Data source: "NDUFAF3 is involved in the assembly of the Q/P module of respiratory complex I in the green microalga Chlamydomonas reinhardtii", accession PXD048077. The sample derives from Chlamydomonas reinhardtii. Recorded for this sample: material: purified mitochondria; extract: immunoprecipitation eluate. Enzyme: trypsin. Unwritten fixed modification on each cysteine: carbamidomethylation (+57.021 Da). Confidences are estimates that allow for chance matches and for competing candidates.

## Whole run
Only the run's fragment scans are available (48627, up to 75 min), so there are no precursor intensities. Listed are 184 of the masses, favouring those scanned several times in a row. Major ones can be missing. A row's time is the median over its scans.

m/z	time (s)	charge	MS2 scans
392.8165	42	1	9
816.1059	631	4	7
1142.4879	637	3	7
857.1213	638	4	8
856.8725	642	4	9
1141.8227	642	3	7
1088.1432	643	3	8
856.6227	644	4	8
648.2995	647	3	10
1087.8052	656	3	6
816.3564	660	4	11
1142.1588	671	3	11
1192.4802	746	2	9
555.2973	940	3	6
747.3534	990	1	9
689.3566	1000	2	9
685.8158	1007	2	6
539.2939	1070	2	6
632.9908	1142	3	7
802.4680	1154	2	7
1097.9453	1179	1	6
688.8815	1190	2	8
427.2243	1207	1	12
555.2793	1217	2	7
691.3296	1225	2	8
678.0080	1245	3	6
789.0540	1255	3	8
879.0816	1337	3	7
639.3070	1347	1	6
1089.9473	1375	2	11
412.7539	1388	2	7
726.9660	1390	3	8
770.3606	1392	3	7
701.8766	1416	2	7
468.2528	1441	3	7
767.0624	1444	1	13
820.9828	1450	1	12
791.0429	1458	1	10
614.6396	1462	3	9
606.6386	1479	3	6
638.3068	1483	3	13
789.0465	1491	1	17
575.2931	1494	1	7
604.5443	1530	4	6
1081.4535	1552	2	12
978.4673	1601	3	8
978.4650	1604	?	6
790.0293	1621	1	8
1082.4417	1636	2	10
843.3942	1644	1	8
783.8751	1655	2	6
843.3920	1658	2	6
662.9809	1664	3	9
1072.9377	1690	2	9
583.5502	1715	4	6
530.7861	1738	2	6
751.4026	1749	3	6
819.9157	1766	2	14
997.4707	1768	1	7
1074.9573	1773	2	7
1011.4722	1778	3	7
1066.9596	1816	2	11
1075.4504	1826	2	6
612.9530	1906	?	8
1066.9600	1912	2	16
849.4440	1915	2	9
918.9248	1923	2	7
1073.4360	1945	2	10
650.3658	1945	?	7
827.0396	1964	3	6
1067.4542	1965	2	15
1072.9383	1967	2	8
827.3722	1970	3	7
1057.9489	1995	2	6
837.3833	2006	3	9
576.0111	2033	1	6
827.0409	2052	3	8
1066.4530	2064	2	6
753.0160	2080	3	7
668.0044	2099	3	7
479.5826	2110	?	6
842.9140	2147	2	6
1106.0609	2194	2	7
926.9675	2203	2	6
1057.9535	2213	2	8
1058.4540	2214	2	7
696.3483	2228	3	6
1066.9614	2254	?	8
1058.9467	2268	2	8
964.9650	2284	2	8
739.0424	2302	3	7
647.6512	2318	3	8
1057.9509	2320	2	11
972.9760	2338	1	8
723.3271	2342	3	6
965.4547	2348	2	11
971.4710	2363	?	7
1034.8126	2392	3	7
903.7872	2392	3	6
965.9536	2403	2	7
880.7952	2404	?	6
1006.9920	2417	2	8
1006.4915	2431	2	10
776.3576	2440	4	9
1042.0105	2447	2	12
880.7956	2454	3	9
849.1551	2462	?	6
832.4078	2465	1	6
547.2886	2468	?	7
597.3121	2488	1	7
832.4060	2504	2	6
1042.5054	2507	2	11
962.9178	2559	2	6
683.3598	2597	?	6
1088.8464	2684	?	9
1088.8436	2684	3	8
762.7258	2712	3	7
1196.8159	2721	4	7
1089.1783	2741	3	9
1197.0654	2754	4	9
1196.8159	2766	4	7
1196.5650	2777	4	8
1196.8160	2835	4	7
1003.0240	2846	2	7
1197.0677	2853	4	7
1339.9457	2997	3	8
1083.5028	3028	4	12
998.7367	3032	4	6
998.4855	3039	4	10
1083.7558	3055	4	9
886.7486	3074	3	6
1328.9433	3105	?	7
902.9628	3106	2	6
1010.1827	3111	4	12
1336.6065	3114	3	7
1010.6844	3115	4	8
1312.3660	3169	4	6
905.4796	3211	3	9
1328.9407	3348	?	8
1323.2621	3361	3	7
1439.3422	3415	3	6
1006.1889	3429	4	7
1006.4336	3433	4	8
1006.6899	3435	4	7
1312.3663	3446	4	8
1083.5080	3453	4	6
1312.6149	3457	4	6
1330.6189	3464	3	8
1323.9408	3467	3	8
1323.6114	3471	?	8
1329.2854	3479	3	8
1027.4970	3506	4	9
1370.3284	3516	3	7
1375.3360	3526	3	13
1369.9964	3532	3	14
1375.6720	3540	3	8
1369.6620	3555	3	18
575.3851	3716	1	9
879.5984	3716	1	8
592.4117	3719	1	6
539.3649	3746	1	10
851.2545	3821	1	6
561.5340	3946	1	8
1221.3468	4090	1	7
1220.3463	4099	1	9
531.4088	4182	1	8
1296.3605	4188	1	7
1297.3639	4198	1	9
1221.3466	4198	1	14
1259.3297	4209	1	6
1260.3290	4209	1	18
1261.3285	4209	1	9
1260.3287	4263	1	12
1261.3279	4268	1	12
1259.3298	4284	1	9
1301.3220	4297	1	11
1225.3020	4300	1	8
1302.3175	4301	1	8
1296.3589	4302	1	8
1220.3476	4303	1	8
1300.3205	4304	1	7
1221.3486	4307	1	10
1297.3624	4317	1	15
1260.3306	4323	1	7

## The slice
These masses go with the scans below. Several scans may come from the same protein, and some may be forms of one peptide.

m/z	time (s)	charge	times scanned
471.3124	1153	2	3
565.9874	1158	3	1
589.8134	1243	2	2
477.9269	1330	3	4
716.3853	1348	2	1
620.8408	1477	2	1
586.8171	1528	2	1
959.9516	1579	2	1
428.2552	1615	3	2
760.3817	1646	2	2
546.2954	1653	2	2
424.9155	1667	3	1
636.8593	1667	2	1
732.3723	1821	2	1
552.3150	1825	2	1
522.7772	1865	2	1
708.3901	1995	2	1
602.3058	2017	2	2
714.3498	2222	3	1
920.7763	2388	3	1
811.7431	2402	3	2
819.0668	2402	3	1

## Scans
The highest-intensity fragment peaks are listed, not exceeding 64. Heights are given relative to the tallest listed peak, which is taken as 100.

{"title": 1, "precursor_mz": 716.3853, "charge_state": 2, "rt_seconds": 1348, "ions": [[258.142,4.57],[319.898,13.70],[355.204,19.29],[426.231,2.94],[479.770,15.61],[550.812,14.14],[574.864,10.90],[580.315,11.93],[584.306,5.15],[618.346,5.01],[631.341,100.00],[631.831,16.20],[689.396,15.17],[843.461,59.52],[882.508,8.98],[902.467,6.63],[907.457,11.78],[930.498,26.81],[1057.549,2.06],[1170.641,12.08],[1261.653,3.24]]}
Annotated peaks:
| m/z | ion |
|---|---|
| 618.346 | y5 |
| 689.396 | y6 |
| 907.457 | y8 |
| 1261.653 | y12 |
| 631.341 | y12^2 |
| 1057.549 | b11 |
| 1170.641 | b12 |
| 930.498 | y9-CH4SO |
Putative peptide: AVPGLSAM[+15.9949]ADKLSR - high, 90%
From: Uncharacterized protein (CHLRE_09g415550v5, A8J4Z4)

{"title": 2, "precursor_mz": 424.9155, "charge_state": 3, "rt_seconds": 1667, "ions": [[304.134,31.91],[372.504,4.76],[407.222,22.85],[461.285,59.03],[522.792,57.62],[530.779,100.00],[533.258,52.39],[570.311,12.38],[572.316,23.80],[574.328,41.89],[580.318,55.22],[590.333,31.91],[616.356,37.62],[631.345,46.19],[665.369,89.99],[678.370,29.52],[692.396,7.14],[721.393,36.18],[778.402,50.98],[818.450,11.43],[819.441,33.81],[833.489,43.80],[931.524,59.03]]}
Annotated peaks:
| m/z | ion |
|---|---|
| 461.285 | y4 |
| 590.333 | y5 |
| 818.450 | y7 |
| 931.524 | y8 |
| 530.779 | y9^2 |
| 580.318 | y10^2 |
| 572.316 | y5-H2O |
Putative peptide: LVELLDEAKSR - high, 90%
From: arginine--tRNA ligase (CHLRE_03g143887v5, A0A2K3DV46)

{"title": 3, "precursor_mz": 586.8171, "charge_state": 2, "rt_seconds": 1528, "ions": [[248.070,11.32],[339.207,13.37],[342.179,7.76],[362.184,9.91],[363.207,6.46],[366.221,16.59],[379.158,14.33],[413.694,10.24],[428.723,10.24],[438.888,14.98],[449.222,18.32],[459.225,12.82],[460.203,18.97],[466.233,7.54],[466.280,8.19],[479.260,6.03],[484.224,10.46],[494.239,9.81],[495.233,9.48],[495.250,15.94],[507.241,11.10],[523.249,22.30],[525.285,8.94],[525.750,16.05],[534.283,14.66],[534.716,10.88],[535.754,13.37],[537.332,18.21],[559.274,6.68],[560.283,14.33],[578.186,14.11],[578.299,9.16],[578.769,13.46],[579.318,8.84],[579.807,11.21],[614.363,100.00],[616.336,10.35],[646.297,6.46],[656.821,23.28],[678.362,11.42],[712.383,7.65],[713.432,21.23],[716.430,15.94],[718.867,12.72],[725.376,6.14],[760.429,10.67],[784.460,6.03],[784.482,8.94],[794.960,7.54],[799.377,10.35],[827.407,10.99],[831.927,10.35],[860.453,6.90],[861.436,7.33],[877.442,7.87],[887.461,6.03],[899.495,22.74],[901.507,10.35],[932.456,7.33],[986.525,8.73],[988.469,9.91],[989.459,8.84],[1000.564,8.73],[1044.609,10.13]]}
Annotated peaks:
| m/z | ion |
|---|---|
| 614.363 | y6 |
| 713.432 | y7 |
| 784.460 | y8 |
| 899.495 | y9 |
| 460.203 | b5 |
| 559.274 | b6 |
| 578.299 | parent-NH3^2 |
Putative peptide: SSVDAVPALSAR - high, 90%
From: Kinesin motor domain-containing protein (CHLRE_05g233100v5, A0A2K3DRU4)

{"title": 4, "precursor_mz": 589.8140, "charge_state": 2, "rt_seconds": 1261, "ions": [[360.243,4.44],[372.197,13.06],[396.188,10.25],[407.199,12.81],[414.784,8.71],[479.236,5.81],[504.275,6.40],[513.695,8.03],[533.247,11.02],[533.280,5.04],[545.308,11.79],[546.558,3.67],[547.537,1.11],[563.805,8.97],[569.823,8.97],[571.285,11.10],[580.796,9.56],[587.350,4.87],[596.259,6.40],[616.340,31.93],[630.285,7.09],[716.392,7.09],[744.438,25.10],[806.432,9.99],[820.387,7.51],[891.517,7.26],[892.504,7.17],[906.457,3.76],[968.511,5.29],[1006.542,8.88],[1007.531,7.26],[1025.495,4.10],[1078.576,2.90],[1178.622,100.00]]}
Annotated peaks:
| m/z | ion |
|---|---|
| 545.308 | y5 |
| 616.340 | y6 |
| 744.438 | y7 |
| 891.517 | y8 |
| 1006.542 | y9 |
| 820.387 | b8 |
| 580.796 | parent-H2O^2 |
| 1178.622 | parent |
Putative peptide: TADFKAADLAR - very high, 99%
From: Uncharacterized protein (CHLRE_09g415550v5, A8J4Z4)

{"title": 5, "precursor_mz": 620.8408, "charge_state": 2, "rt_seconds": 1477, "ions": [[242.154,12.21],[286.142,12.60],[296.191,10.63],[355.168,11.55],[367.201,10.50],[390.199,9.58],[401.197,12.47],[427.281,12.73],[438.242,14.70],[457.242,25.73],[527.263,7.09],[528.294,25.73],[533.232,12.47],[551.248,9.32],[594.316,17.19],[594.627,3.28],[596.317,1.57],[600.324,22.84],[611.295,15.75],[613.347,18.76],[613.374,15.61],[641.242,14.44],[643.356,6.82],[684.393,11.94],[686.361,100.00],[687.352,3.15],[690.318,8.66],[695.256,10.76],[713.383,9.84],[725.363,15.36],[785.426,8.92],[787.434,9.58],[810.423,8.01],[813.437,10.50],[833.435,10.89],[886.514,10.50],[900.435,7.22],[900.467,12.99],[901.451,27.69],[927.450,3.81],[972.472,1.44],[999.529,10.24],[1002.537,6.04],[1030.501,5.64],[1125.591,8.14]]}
Annotated peaks:
| m/z | ion |
|---|---|
| 528.294 | y5 |
| 686.361 | y7 |
| 785.426 | y8 |
| 900.467 | y9 |
| 999.529 | y10 |
| 242.154 | b3 |
| 713.383 | b8 |
| 810.423 | b9 |
| 527.263 | y11-NH3^2 |
| 438.242 | b5-H2O |
| 286.142 | int(AVD) |
Putative peptide: GLAVDVSAPGQAR - very high, 99%
From: Chlorophyll b reductase (CHLRE_14g608800v5, A0A2K3CX48)

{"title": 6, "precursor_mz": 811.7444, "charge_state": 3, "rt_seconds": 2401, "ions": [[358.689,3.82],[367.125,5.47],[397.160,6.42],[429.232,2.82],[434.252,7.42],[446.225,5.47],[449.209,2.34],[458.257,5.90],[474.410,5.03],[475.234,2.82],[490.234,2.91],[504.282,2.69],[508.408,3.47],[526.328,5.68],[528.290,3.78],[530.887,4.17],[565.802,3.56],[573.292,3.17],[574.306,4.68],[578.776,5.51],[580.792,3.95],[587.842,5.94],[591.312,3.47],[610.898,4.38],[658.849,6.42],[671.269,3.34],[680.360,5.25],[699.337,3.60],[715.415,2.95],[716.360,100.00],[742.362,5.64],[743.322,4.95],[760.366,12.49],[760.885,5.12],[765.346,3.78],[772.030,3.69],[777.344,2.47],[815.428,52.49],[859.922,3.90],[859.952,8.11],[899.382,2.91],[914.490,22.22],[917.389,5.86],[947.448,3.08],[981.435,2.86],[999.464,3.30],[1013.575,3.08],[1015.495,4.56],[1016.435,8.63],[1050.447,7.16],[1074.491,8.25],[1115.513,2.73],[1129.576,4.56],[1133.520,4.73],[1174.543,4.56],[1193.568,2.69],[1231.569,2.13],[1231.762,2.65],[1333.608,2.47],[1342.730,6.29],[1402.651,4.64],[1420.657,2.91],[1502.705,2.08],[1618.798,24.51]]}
Annotated peaks:
| m/z | ion |
|---|---|
| 716.360 | y7 |
| 358.689 | y7^2 |
| 815.428 | y8 |
| 914.490 | y9 |
| 1013.575 | y10 |
| 1342.730 | y13 |
| 504.282 | b5 |
| 591.312 | b6 |
| 947.448 | b10 |
| 1420.657 | b15 |
| 1618.798 | b17 |
| 699.337 | y7-NH3 |
| 1174.543 | b13-H2O |
| 1402.651 | b15-H2O |
| 429.232 | int(TLDV) |
Putative peptide: VASFVSSGPDGSTLDVVVPADANTK - high, 90%
From: Uncharacterized protein (CHLRE_09g415550v5, A8J4Z4)

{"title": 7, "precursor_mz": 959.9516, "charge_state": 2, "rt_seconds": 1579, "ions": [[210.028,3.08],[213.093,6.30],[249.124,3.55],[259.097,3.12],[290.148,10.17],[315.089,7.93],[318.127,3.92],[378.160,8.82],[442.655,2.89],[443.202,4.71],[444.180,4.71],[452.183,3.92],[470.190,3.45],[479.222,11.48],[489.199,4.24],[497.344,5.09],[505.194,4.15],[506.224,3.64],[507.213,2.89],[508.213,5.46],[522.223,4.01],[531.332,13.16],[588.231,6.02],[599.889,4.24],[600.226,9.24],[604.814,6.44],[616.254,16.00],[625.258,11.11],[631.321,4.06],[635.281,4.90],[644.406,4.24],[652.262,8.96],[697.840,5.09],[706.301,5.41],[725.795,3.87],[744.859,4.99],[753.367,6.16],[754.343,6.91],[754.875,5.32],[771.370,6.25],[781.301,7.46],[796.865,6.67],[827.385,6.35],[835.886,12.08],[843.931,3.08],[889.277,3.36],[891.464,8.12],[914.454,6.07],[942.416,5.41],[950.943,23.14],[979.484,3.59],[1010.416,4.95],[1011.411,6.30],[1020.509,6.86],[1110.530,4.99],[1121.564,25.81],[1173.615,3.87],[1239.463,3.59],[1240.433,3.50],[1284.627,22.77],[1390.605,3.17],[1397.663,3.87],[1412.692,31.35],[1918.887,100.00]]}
Annotated peaks:
| m/z | ion |
|---|---|
| 290.148 | y2 |
| 531.332 | y4 |
| 644.406 | y5 |
| 891.464 | y7 |
| 1020.509 | y8 |
| 1121.564 | y9 |
| 1284.627 | y10 |
| 1412.692 | y11 |
| 771.370 | y12^2 |
| 835.886 | y13^2 |
| 249.124 | b2 |
| 378.160 | b3 |
| 507.213 | b4 |
| 697.840 | y11-H2O^2 |
| 827.385 | y13-NH3^2 |
| 489.199 | b4-H2O |
| 781.301 | b6-NH3 |
| 1010.416 | b8-H2O |
| 1011.411 | b8-NH3 |
| 950.943 | parent-H2O^2 |
| 1918.887 | parent |
| 522.223 | int(EQYT) |
Putative peptide: TFEEQYTESCIIKDR - very high, 99%
From: Mitochondrial NADH:ubiquinone oxidoreductase 32 kDa subunit (Gclp1, Q6S7R7)

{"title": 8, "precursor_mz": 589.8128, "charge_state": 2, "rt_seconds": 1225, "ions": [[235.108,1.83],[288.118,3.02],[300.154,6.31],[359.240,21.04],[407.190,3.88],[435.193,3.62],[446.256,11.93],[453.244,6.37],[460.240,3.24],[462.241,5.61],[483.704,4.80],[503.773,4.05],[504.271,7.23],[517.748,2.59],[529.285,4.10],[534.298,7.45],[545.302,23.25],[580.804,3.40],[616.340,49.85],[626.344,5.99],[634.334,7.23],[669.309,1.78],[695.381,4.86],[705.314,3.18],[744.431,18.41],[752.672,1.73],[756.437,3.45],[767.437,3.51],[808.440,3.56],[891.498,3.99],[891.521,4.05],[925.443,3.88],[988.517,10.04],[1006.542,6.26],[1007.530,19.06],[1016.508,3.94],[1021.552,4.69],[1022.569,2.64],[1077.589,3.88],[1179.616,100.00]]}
Same precursor as scan 4. The peaks in common include scan 4's y5, y6, y7, y8 and y9.
Annotated peaks:
| m/z | ion |
|---|---|
| 359.240 | y3 |
| 545.302 | y5 |
| 616.340 | y6 |
| 744.431 | y7 |
| 891.498 | y8 |
| 446.256 | y8^2 |
| 1006.542 | y9 |
| 503.773 | y9^2 |
| 1077.589 | y10 |
| 288.118 | b3 |
| 435.193 | b4 |
| 988.517 | y9-H2O |
| 407.190 | a4 |
| 580.804 | parent-H2O^2 |
| 300.154 | int(ADL) |
Putative peptide: TADFKAADLAR - very high, 99%
From: Uncharacterized protein (CHLRE_09g415550v5, A8J4Z4)

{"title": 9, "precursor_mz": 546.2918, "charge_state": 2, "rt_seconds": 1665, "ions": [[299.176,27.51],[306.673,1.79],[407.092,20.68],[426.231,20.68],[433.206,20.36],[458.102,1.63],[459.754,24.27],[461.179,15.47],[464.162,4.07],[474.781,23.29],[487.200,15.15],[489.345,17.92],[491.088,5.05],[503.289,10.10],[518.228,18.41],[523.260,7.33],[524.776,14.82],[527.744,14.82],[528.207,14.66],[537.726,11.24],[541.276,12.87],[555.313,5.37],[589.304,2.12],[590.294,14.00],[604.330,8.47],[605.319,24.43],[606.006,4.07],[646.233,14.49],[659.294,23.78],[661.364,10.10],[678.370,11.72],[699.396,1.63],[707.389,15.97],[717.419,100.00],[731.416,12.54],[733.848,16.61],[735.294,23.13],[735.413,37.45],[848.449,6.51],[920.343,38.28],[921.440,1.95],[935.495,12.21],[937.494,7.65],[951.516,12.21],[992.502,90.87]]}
Annotated peaks:
| m/z | ion |
|---|---|
| 503.289 | y5 |
| 604.330 | y6 |
| 717.419 | y7 |
| 848.449 | y8 |
| 935.495 | y9 |
| 992.502 | y10 |
| 589.304 | b6 |
| 699.396 | y7-H2O |
Putative peptide: VGSMLTDGLAK - very high, 99%
From: arginine--tRNA ligase (CHLRE_03g143887v5, A0A2K3DV46)

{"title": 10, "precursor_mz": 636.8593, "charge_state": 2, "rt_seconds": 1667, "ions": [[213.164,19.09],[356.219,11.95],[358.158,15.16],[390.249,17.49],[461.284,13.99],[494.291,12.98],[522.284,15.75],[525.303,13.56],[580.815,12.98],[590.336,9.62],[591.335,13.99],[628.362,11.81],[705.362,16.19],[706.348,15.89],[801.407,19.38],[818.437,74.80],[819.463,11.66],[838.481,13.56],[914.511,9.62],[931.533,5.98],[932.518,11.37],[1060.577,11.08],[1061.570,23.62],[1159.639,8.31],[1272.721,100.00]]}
Same neutral mass as scan 2, at another charge and at about the same time. Recurring here: that scan's y4, y5, y7 and y8.
Annotated peaks:
| m/z | ion |
|---|---|
| 390.249 | y3 |
| 461.284 | y4 |
| 590.336 | y5 |
| 705.362 | y6 |
| 818.437 | y7 |
| 931.533 | y8 |
| 1060.577 | y9 |
| 1159.639 | y10 |
| 213.164 | b2 |
| 801.407 | y7-NH3 |
| 914.511 | y8-NH3 |
| 522.284 | y9-NH3^2 |
| 628.362 | parent-NH3^2 |
Putative peptide: LVELLDEAKSR - very high, 99%
From: arginine--tRNA ligase (CHLRE_03g143887v5, A0A2K3DV46)

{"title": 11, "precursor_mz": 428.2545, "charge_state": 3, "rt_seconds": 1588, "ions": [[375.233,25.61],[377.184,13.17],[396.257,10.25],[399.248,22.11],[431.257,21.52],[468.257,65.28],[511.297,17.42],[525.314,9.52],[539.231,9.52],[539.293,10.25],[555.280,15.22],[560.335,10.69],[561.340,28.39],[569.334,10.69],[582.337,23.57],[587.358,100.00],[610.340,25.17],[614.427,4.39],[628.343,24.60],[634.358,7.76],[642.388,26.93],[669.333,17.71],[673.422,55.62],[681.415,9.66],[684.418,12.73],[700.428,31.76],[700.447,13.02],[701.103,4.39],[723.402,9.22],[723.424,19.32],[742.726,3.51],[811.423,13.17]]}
Annotated peaks:
| m/z | ion |
|---|---|
| 560.335 | y6 |
| 673.422 | y7 |
| 468.257 | b4 |
| 539.293 | b5 |
| 610.340 | b6 |
| 723.424 | b7 |
| 399.248 | y9-H2O^2 |
| 511.297 | a5 |
| 582.337 | a6 |
Putative peptide: RVPDAALAGALTK - high, 90%
From: Uncharacterized protein (CHLRE_09g415550v5, A8J4Z4)

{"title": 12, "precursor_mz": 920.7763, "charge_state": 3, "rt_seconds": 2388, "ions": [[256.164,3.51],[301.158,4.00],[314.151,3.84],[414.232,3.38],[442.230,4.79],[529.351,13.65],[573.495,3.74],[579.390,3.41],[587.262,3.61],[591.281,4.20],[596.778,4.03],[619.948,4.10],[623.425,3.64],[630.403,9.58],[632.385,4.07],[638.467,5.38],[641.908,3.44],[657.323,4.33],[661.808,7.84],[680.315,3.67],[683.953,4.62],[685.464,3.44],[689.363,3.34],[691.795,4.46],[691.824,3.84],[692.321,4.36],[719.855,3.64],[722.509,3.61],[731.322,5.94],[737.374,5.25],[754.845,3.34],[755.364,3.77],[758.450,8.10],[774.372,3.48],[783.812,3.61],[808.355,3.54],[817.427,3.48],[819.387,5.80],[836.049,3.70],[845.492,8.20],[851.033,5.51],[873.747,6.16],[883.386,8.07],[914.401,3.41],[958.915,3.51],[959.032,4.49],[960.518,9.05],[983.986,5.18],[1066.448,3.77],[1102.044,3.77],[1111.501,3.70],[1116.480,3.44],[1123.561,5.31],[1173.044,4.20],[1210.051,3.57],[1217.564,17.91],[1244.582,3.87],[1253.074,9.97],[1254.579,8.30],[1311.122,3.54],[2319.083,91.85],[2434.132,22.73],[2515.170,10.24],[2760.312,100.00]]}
Annotated peaks:
| m/z | ion |
|---|---|
| 529.351 | y5 |
| 630.403 | y6 |
| 758.450 | y7 |
| 845.492 | y8 |
| 960.518 | y9 |
| 1123.561 | y10 |
| 719.855 | y12^2 |
| 1111.501 | y19^2 |
| 2319.083 | y20 |
| 2434.132 | y21 |
| 1217.564 | y21^2 |
| 1253.074 | y22^2 |
| 256.164 | b3 |
| 442.230 | b5 |
| 661.808 | b13^2 |
| 754.845 | b14^2 |
| 819.387 | b15^2 |
| 1116.480 | b20^2 |
| 2515.170 | b23 |
| 1244.582 | y22-NH3^2 |
| 414.232 | a5 |
| 2760.312 | parent |
Putative peptide: AALADPSNSVHQMWEYDSQTALVAR - very high, 99%
From: Mitochondrial NADH:ubiquinone oxidoreductase 32 kDa subunit (Gclp1, Q6S7R7)

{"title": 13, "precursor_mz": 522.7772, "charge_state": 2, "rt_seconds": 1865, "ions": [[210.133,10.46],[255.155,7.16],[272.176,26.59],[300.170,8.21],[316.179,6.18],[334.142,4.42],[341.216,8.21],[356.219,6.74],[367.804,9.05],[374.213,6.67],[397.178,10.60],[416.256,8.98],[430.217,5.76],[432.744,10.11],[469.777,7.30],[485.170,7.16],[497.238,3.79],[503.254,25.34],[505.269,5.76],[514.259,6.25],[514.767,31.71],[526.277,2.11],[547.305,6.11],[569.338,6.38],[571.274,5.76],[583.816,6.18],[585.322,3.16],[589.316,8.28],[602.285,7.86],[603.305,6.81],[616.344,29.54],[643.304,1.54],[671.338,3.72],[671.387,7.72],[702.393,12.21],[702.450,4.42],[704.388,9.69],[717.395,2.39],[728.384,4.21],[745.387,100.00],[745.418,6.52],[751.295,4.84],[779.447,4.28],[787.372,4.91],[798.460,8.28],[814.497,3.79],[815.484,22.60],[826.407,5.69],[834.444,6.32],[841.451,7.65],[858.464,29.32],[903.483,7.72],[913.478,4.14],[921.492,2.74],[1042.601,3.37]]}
Annotated peaks:
| m/z | ion |
|---|---|
| 374.213 | y3 |
| 503.254 | y4 |
| 616.344 | y5 |
| 745.387 | y6 |
| 858.464 | y7 |
| 300.170 | b2 |
| 671.338 | b5 |
| 272.176 | a2 |
| 514.259 | parent-NH3^2 |
| 356.219 | int(LEL) |
Putative peptide: WLELEQAR - very high, 99%
From: Uncharacterized protein (CHLRE_12g556250v5, A8IYS5)

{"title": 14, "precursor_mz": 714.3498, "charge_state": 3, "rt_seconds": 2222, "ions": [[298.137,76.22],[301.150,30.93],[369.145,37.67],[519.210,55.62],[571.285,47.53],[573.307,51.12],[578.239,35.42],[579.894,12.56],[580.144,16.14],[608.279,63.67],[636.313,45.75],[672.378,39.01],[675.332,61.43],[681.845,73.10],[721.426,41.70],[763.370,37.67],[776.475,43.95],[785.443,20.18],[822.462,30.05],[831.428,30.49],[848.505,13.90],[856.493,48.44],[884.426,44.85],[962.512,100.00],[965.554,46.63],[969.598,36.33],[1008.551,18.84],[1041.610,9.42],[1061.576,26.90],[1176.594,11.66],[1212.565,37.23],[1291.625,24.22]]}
Annotated peaks:
| m/z | ion |
|---|---|
| 636.313 | y5 |
| 962.512 | y8 |
| 1061.576 | y9 |
| 1176.594 | y10 |
| 1291.625 | y11 |
| 681.845 | y12^2 |
| 763.370 | y13^2 |
| 884.426 | y15^2 |
Putative peptide: IEMELYADDVPKTAENFR - high, 90%
From: Peptidyl-prolyl cis-trans isomerase (CHLRE_01g002300v5, A8JD64)

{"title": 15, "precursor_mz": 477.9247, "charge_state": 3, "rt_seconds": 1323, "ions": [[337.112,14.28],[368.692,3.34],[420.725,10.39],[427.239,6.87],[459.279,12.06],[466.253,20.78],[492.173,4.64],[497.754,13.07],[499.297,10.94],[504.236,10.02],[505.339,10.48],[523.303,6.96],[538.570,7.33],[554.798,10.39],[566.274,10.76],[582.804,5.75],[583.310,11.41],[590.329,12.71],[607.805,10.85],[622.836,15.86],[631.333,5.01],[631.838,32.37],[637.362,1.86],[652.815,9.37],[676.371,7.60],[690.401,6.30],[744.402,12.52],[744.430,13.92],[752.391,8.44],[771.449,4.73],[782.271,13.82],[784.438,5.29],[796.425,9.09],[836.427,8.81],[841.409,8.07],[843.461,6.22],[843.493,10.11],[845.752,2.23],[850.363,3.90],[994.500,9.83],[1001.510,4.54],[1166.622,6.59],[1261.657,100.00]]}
Annotated peaks:
| m/z | ion |
|---|---|
| 836.427 | y7 |
| 994.500 | y9 |
| 497.754 | y9^2 |
| 582.804 | y11^2 |
| 1261.657 | y12 |
| 631.333 | y12^2 |
Putative peptide: AVPGLSAM[+15.9949]ADKLSR - high, 90%
From: Uncharacterized protein (CHLRE_09g415550v5, A8J4Z4)

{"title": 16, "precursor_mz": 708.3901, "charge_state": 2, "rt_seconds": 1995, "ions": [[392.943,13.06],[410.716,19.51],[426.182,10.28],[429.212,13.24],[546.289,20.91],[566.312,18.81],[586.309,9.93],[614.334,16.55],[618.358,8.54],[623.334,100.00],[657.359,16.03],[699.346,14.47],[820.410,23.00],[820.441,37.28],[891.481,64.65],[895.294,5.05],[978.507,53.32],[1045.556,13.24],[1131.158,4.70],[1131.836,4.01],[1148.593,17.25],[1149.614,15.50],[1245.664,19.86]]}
Against scan 15, the neutral mass is about 15.99 Da lighter. Shifted by that mass, divided by the ion's charge: that scan's y7 to 820.441, y9 to 978.507, y12 to 1245.664, y12^2 to 623.334.
Annotated peaks:
| m/z | ion |
|---|---|
| 618.358 | y5 |
| 820.441 | y7 |
| 410.716 | y7^2 |
| 891.481 | y8 |
| 978.507 | y9 |
| 546.289 | y10^2 |
| 1148.593 | y11 |
| 1245.664 | y12 |
| 623.334 | y12^2 |
| 614.334 | y12-H2O^2 |
Putative peptide: AVPGLSAMADKLSR - very high, 99%
From: Uncharacterized protein (CHLRE_09g415550v5, A8J4Z4)

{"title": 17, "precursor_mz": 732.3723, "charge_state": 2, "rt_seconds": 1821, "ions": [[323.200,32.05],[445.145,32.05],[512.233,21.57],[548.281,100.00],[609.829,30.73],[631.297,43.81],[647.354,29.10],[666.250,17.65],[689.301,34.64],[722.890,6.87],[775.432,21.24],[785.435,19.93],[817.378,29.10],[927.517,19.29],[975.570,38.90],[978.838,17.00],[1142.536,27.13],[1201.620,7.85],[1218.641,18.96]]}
Annotated peaks:
| m/z | ion |
|---|---|
| 548.281 | y4 |
| 647.354 | y5 |
| 775.432 | y6 |
| 975.570 | y8 |
| 1218.641 | y10 |
| 609.829 | y10^2 |
| 689.301 | b6 |
| 817.378 | b7 |
| 1142.536 | b10 |
| 1201.620 | y10-NH3 |
Putative peptide: NMNESLKVPEFR - very high, 99%
From: Dihydrolipoamide acetyltransferase component of pyruvate dehydrogenase complex (CHLRE_03g158900v5, A0A2K3DW88)

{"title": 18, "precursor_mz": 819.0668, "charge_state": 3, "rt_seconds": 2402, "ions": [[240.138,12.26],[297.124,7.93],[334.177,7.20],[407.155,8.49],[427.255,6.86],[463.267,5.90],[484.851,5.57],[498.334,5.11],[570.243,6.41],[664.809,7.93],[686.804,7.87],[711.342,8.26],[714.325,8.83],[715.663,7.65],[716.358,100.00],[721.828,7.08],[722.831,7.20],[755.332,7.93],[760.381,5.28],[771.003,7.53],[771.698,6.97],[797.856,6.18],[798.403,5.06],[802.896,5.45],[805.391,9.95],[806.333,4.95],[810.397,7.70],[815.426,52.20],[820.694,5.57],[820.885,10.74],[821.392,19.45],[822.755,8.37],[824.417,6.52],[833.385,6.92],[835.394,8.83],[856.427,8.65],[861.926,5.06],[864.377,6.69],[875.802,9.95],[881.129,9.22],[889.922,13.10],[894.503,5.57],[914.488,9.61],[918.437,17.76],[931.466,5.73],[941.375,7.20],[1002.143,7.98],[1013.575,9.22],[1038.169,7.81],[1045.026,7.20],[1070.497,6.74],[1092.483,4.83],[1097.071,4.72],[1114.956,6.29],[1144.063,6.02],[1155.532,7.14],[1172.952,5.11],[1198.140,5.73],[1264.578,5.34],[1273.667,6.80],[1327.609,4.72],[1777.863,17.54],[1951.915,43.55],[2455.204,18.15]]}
Annotated peaks:
| m/z | ion |
|---|---|
| 716.358 | y7 |
| 815.426 | y8 |
| 914.488 | y9 |
| 1013.575 | y10 |
| 1777.863 | y18 |
| 1951.915 | y20 |
| 1327.609 | b14 |
| 798.403 | y8-NH3 |
| 240.138 | b3-H2O |
| 2455.204 | parent |
| 334.177 | int(SFV) |
| 427.255 | int(LDVV) |
Putative peptide: VASFVSSGPDGSTLDVVVPADANTK, carrying a sodium ion in place of a proton (+21.982 Da) at an undetermined site - low, 40%; or something else - low, 60%
From: Uncharacterized protein (CHLRE_09g415550v5, A8J4Z4), if the peptide is right

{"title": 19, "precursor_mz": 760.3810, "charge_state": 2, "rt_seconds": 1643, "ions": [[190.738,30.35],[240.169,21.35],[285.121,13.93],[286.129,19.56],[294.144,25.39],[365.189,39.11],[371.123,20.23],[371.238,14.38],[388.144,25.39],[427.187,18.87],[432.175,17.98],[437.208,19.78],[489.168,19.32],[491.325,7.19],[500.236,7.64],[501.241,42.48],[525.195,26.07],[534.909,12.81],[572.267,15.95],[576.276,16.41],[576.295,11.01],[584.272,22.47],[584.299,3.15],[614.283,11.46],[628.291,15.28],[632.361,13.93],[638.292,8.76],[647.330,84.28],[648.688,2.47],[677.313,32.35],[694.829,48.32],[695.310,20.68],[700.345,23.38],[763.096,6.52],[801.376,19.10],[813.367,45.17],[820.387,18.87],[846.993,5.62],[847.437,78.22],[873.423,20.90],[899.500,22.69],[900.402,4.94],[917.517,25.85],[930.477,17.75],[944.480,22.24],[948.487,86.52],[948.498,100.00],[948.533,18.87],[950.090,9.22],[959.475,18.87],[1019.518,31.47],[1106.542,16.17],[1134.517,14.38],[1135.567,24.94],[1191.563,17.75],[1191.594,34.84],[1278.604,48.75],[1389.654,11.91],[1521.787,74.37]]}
Annotated peaks:
| m/z | ion |
|---|---|
| 576.295 | y4 |
| 647.330 | y5 |
| 847.437 | y7 |
| 948.487 | y8 |
| 1019.518 | y9 |
| 1191.563 | y11 |
| 1278.604 | y12 |
| 572.267 | b6 |
| 873.423 | b9 |
| 944.480 | b10 |
| 930.477 | y8-H2O |
| 1389.654 | y13-NH3 |
| 694.829 | y13-H2O^2 |
| 695.310 | y13-NH3^2 |
| 388.144 | int(QSGD) |
Putative peptide: LQSGDATSLASWQR - very high, 99%
From: arginine--tRNA ligase (CHLRE_03g143887v5, A0A2K3DV46)

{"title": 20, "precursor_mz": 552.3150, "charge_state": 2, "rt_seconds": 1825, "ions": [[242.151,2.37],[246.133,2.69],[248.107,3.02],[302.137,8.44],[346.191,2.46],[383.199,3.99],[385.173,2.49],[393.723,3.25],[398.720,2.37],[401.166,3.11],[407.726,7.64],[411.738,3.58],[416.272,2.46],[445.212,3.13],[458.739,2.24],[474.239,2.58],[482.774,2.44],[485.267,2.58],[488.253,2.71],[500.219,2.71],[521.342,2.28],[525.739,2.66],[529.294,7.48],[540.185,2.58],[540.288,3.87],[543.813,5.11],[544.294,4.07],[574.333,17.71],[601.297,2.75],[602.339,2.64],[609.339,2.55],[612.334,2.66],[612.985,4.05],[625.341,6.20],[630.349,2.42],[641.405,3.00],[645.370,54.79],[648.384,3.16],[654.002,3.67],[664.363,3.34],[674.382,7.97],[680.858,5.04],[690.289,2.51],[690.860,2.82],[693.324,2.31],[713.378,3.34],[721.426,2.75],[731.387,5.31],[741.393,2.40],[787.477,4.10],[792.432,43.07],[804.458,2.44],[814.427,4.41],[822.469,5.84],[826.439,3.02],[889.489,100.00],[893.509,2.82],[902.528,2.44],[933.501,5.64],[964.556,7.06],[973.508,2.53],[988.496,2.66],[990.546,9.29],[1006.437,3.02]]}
Annotated peaks:
| m/z | ion |
|---|---|
| 574.333 | y5 |
| 645.370 | y6 |
| 792.432 | y7 |
| 889.489 | y8 |
| 990.546 | y9 |
| 973.508 | y9-NH3 |
| 242.151 | int(QL) |
| 474.239 | int(PFAAS) |
Putative peptide: LTPFAASQLR - very high, 99%
From: Large ribosomal subunit protein uL30m (CHLRE_05g234659v5, A0A2K3DSP9)
Probably co-isolated: TLKGETTTEAVDAATAEKVFK (4+, m/z 553.30): b6 630.349, y6 721.426, y7 822.469, y8 893.509, y9 964.556

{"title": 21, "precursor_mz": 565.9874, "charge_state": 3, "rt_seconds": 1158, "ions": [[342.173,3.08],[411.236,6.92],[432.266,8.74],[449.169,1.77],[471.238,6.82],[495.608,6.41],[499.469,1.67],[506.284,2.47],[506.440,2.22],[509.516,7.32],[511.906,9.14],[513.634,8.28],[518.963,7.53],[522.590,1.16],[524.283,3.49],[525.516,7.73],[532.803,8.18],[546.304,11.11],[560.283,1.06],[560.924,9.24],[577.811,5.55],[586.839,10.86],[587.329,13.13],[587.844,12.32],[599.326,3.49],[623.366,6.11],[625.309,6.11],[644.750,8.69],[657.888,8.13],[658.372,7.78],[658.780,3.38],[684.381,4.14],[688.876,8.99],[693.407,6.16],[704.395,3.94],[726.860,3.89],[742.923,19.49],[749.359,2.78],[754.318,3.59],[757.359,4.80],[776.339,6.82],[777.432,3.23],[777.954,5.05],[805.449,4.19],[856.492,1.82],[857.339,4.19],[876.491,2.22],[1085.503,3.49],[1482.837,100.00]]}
Annotated peaks:
| m/z | ion |
|---|---|
| 704.395 | y6 |
| 805.449 | y7 |
| 876.491 | y8 |
| 586.839 | y11^2 |
| 657.888 | y13^2 |
| 693.407 | y14^2 |
| 1482.837 | y15 |
| 777.432 | y16^2 |
| 524.283 | b7 |
| 684.381 | y14-H2O^2 |
| 506.284 | b7-H2O |
| 587.844 | b14-H2O^2 |
Putative peptide: AAAPAAAPAKATTVSELR - high, 90%
From: Dihydrolipoamide acetyltransferase component of pyruvate dehydrogenase complex (CHLRE_03g158900v5, A0A2K3DW88)

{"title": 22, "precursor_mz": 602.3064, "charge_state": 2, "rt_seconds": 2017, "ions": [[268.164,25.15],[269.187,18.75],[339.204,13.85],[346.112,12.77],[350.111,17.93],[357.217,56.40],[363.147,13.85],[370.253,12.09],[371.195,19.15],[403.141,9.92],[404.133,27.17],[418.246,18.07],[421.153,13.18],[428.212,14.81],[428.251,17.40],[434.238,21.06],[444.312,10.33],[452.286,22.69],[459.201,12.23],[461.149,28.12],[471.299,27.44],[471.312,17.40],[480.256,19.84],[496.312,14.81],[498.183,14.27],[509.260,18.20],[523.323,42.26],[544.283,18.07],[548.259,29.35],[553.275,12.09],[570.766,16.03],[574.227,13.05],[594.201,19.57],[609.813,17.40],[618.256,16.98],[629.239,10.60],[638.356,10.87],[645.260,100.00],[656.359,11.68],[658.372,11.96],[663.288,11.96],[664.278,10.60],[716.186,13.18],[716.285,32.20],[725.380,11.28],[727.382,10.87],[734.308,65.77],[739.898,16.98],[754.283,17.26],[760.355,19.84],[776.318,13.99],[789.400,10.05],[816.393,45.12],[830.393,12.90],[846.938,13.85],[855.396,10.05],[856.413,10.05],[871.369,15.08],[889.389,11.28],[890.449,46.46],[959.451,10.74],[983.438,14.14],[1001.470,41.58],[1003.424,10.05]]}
Annotated peaks:
| m/z | ion |
|---|---|
| 548.259 | y5 |
| 663.288 | y6 |
| 734.308 | y7 |
| 357.217 | b4 |
| 656.359 | b7 |
| 816.393 | b8 |
| 1001.470 | b10 |
| 371.195 | y4-NH3 |
| 645.260 | y6-H2O |
| 268.164 | b3-H2O |
| 339.204 | b4-H2O |
| 452.286 | b5-H2O |
| 523.323 | b6-H2O |
| 638.356 | b7-H2O |
| 855.396 | b9-H2O |
| 459.201 | int(CGQL) |
| 461.149 | int(DCGQ) |
Putative peptide: ATIAIADCGQLA - very high, 99%
From: Peptidyl-prolyl cis-trans isomerase (CHLRE_01g002300v5, A8JD64)

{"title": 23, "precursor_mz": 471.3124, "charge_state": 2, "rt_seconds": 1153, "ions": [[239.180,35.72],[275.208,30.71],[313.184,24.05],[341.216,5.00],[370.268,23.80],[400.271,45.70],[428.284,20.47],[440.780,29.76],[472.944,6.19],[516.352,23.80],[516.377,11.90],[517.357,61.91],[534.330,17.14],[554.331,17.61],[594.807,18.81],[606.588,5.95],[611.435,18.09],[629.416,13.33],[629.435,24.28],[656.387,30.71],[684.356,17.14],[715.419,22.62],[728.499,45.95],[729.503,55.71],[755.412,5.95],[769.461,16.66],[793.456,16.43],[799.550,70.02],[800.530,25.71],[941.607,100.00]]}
Annotated peaks:
| m/z | ion |
|---|---|
| 275.208 | y2 |
| 516.352 | y5 |
| 629.435 | y6 |
| 728.499 | y7 |
| 799.550 | y8 |
| 400.271 | y8^2 |
| 313.184 | b4 |
| 554.331 | b7 |
| 341.216 | int(AVLG) |
Putative peptide: AAAVLGAIKK - very high, 99%
From: Uncharacterized protein (CHLRE_09g415550v5, A8J4Z4)

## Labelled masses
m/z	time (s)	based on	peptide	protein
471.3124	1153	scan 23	AAAVLGAIKK	Uncharacterized protein (A8J4Z4)
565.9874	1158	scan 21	AAAPAAAPAKATTVSELR	Dihydrolipoamide acetyltransferase component of pyruvate dehydrogenase complex (A0A2K3DW88)
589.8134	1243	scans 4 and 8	TADFKAADLAR	Uncharacterized protein (A8J4Z4)
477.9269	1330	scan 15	AVPGLSAM[+15.9949]ADKLSR	Uncharacterized protein (A8J4Z4)
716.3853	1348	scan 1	AVPGLSAM[+15.9949]ADKLSR	Uncharacterized protein (A8J4Z4)
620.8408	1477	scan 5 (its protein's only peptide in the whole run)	GLAVDVSAPGQAR	Chlorophyll b reductase (A0A2K3CX48) (rests on one peptide)
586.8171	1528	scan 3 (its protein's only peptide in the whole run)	SSVDAVPALSAR	Kinesin motor domain-containing protein (A0A2K3DRU4) (rests on one peptide)
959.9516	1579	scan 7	TFEEQYTESCIIKDR	Gclp1
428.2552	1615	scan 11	RVPDAALAGALTK	Uncharacterized protein (A8J4Z4)
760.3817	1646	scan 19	LQSGDATSLASWQR	arginine--tRNA ligase (A0A2K3DV46)
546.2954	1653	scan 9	VGSMLTDGLAK	arginine--tRNA ligase (A0A2K3DV46)
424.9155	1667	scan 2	LVELLDEAKSR	arginine--tRNA ligase (A0A2K3DV46)
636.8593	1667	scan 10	LVELLDEAKSR	arginine--tRNA ligase (A0A2K3DV46)
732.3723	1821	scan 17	NMNESLKVPEFR	Dihydrolipoamide acetyltransferase component of pyruvate dehydrogenase complex (A0A2K3DW88)
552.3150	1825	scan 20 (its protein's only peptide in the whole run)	LTPFAASQLR	Large ribosomal subunit protein uL30m (A0A2K3DSP9) (rests on one peptide)
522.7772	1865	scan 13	WLELEQAR	Uncharacterized protein (A8IYS5)
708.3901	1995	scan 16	AVPGLSAMADKLSR	Uncharacterized protein (A8J4Z4)
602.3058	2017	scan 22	ATIAIADCGQLA	Peptidyl-prolyl cis-trans isomerase (A8JD64)
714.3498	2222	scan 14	IEMELYADDVPKTAENFR	Peptidyl-prolyl cis-trans isomerase (A8JD64)
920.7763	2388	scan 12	AALADPSNSVHQMWEYDSQTALVAR	Gclp1
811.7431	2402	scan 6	VASFVSSGPDGSTLDVVVPADANTK	Uncharacterized protein (A8J4Z4)
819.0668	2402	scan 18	VASFVSSGPDGSTLDVVVPADANTK, carrying a sodium ion in place of a proton (+21.982 Da) at an undetermined site (only a guess)	Uncharacterized protein (A8J4Z4), if the peptide is right

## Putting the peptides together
- Scans 1, 4, 6, 8, 11, 15, 16 and 23: 5 peptides of Uncharacterized protein (CHLRE_09g415550v5, A8J4Z4). These scans cover residues 166-176, 223-235, 392-416 and 469-492 of its 494 residues. Scan 18 may belong here too.
- Scans 2, 9, 10 and 19: 3 peptides of arginine--tRNA ligase (CHLRE_03g143887v5, A0A2K3DV46). These scans cover residues 109-119, 240-253 and 406-416 of its 595 residues.
- Scans 7 and 12: 2 peptides of Mitochondrial NADH:ubiquinone oxidoreductase 32 kDa subunit (Gclp1, Q6S7R7). These scans cover residues 270-309 of its 312 residues.
- Scans 14 and 22: 2 peptides of Peptidyl-prolyl cis-trans isomerase (CHLRE_01g002300v5, A8JD64). These scans cover residues 20-37 and 161-172 of its 172 residues.
- Scans 17 and 21: 2 peptides of Dihydrolipoamide acetyltransferase component of pyruvate dehydrogenase complex (CHLRE_03g158900v5, A0A2K3DW88). These scans cover residues 253-270 and 286-297 of its 494 residues.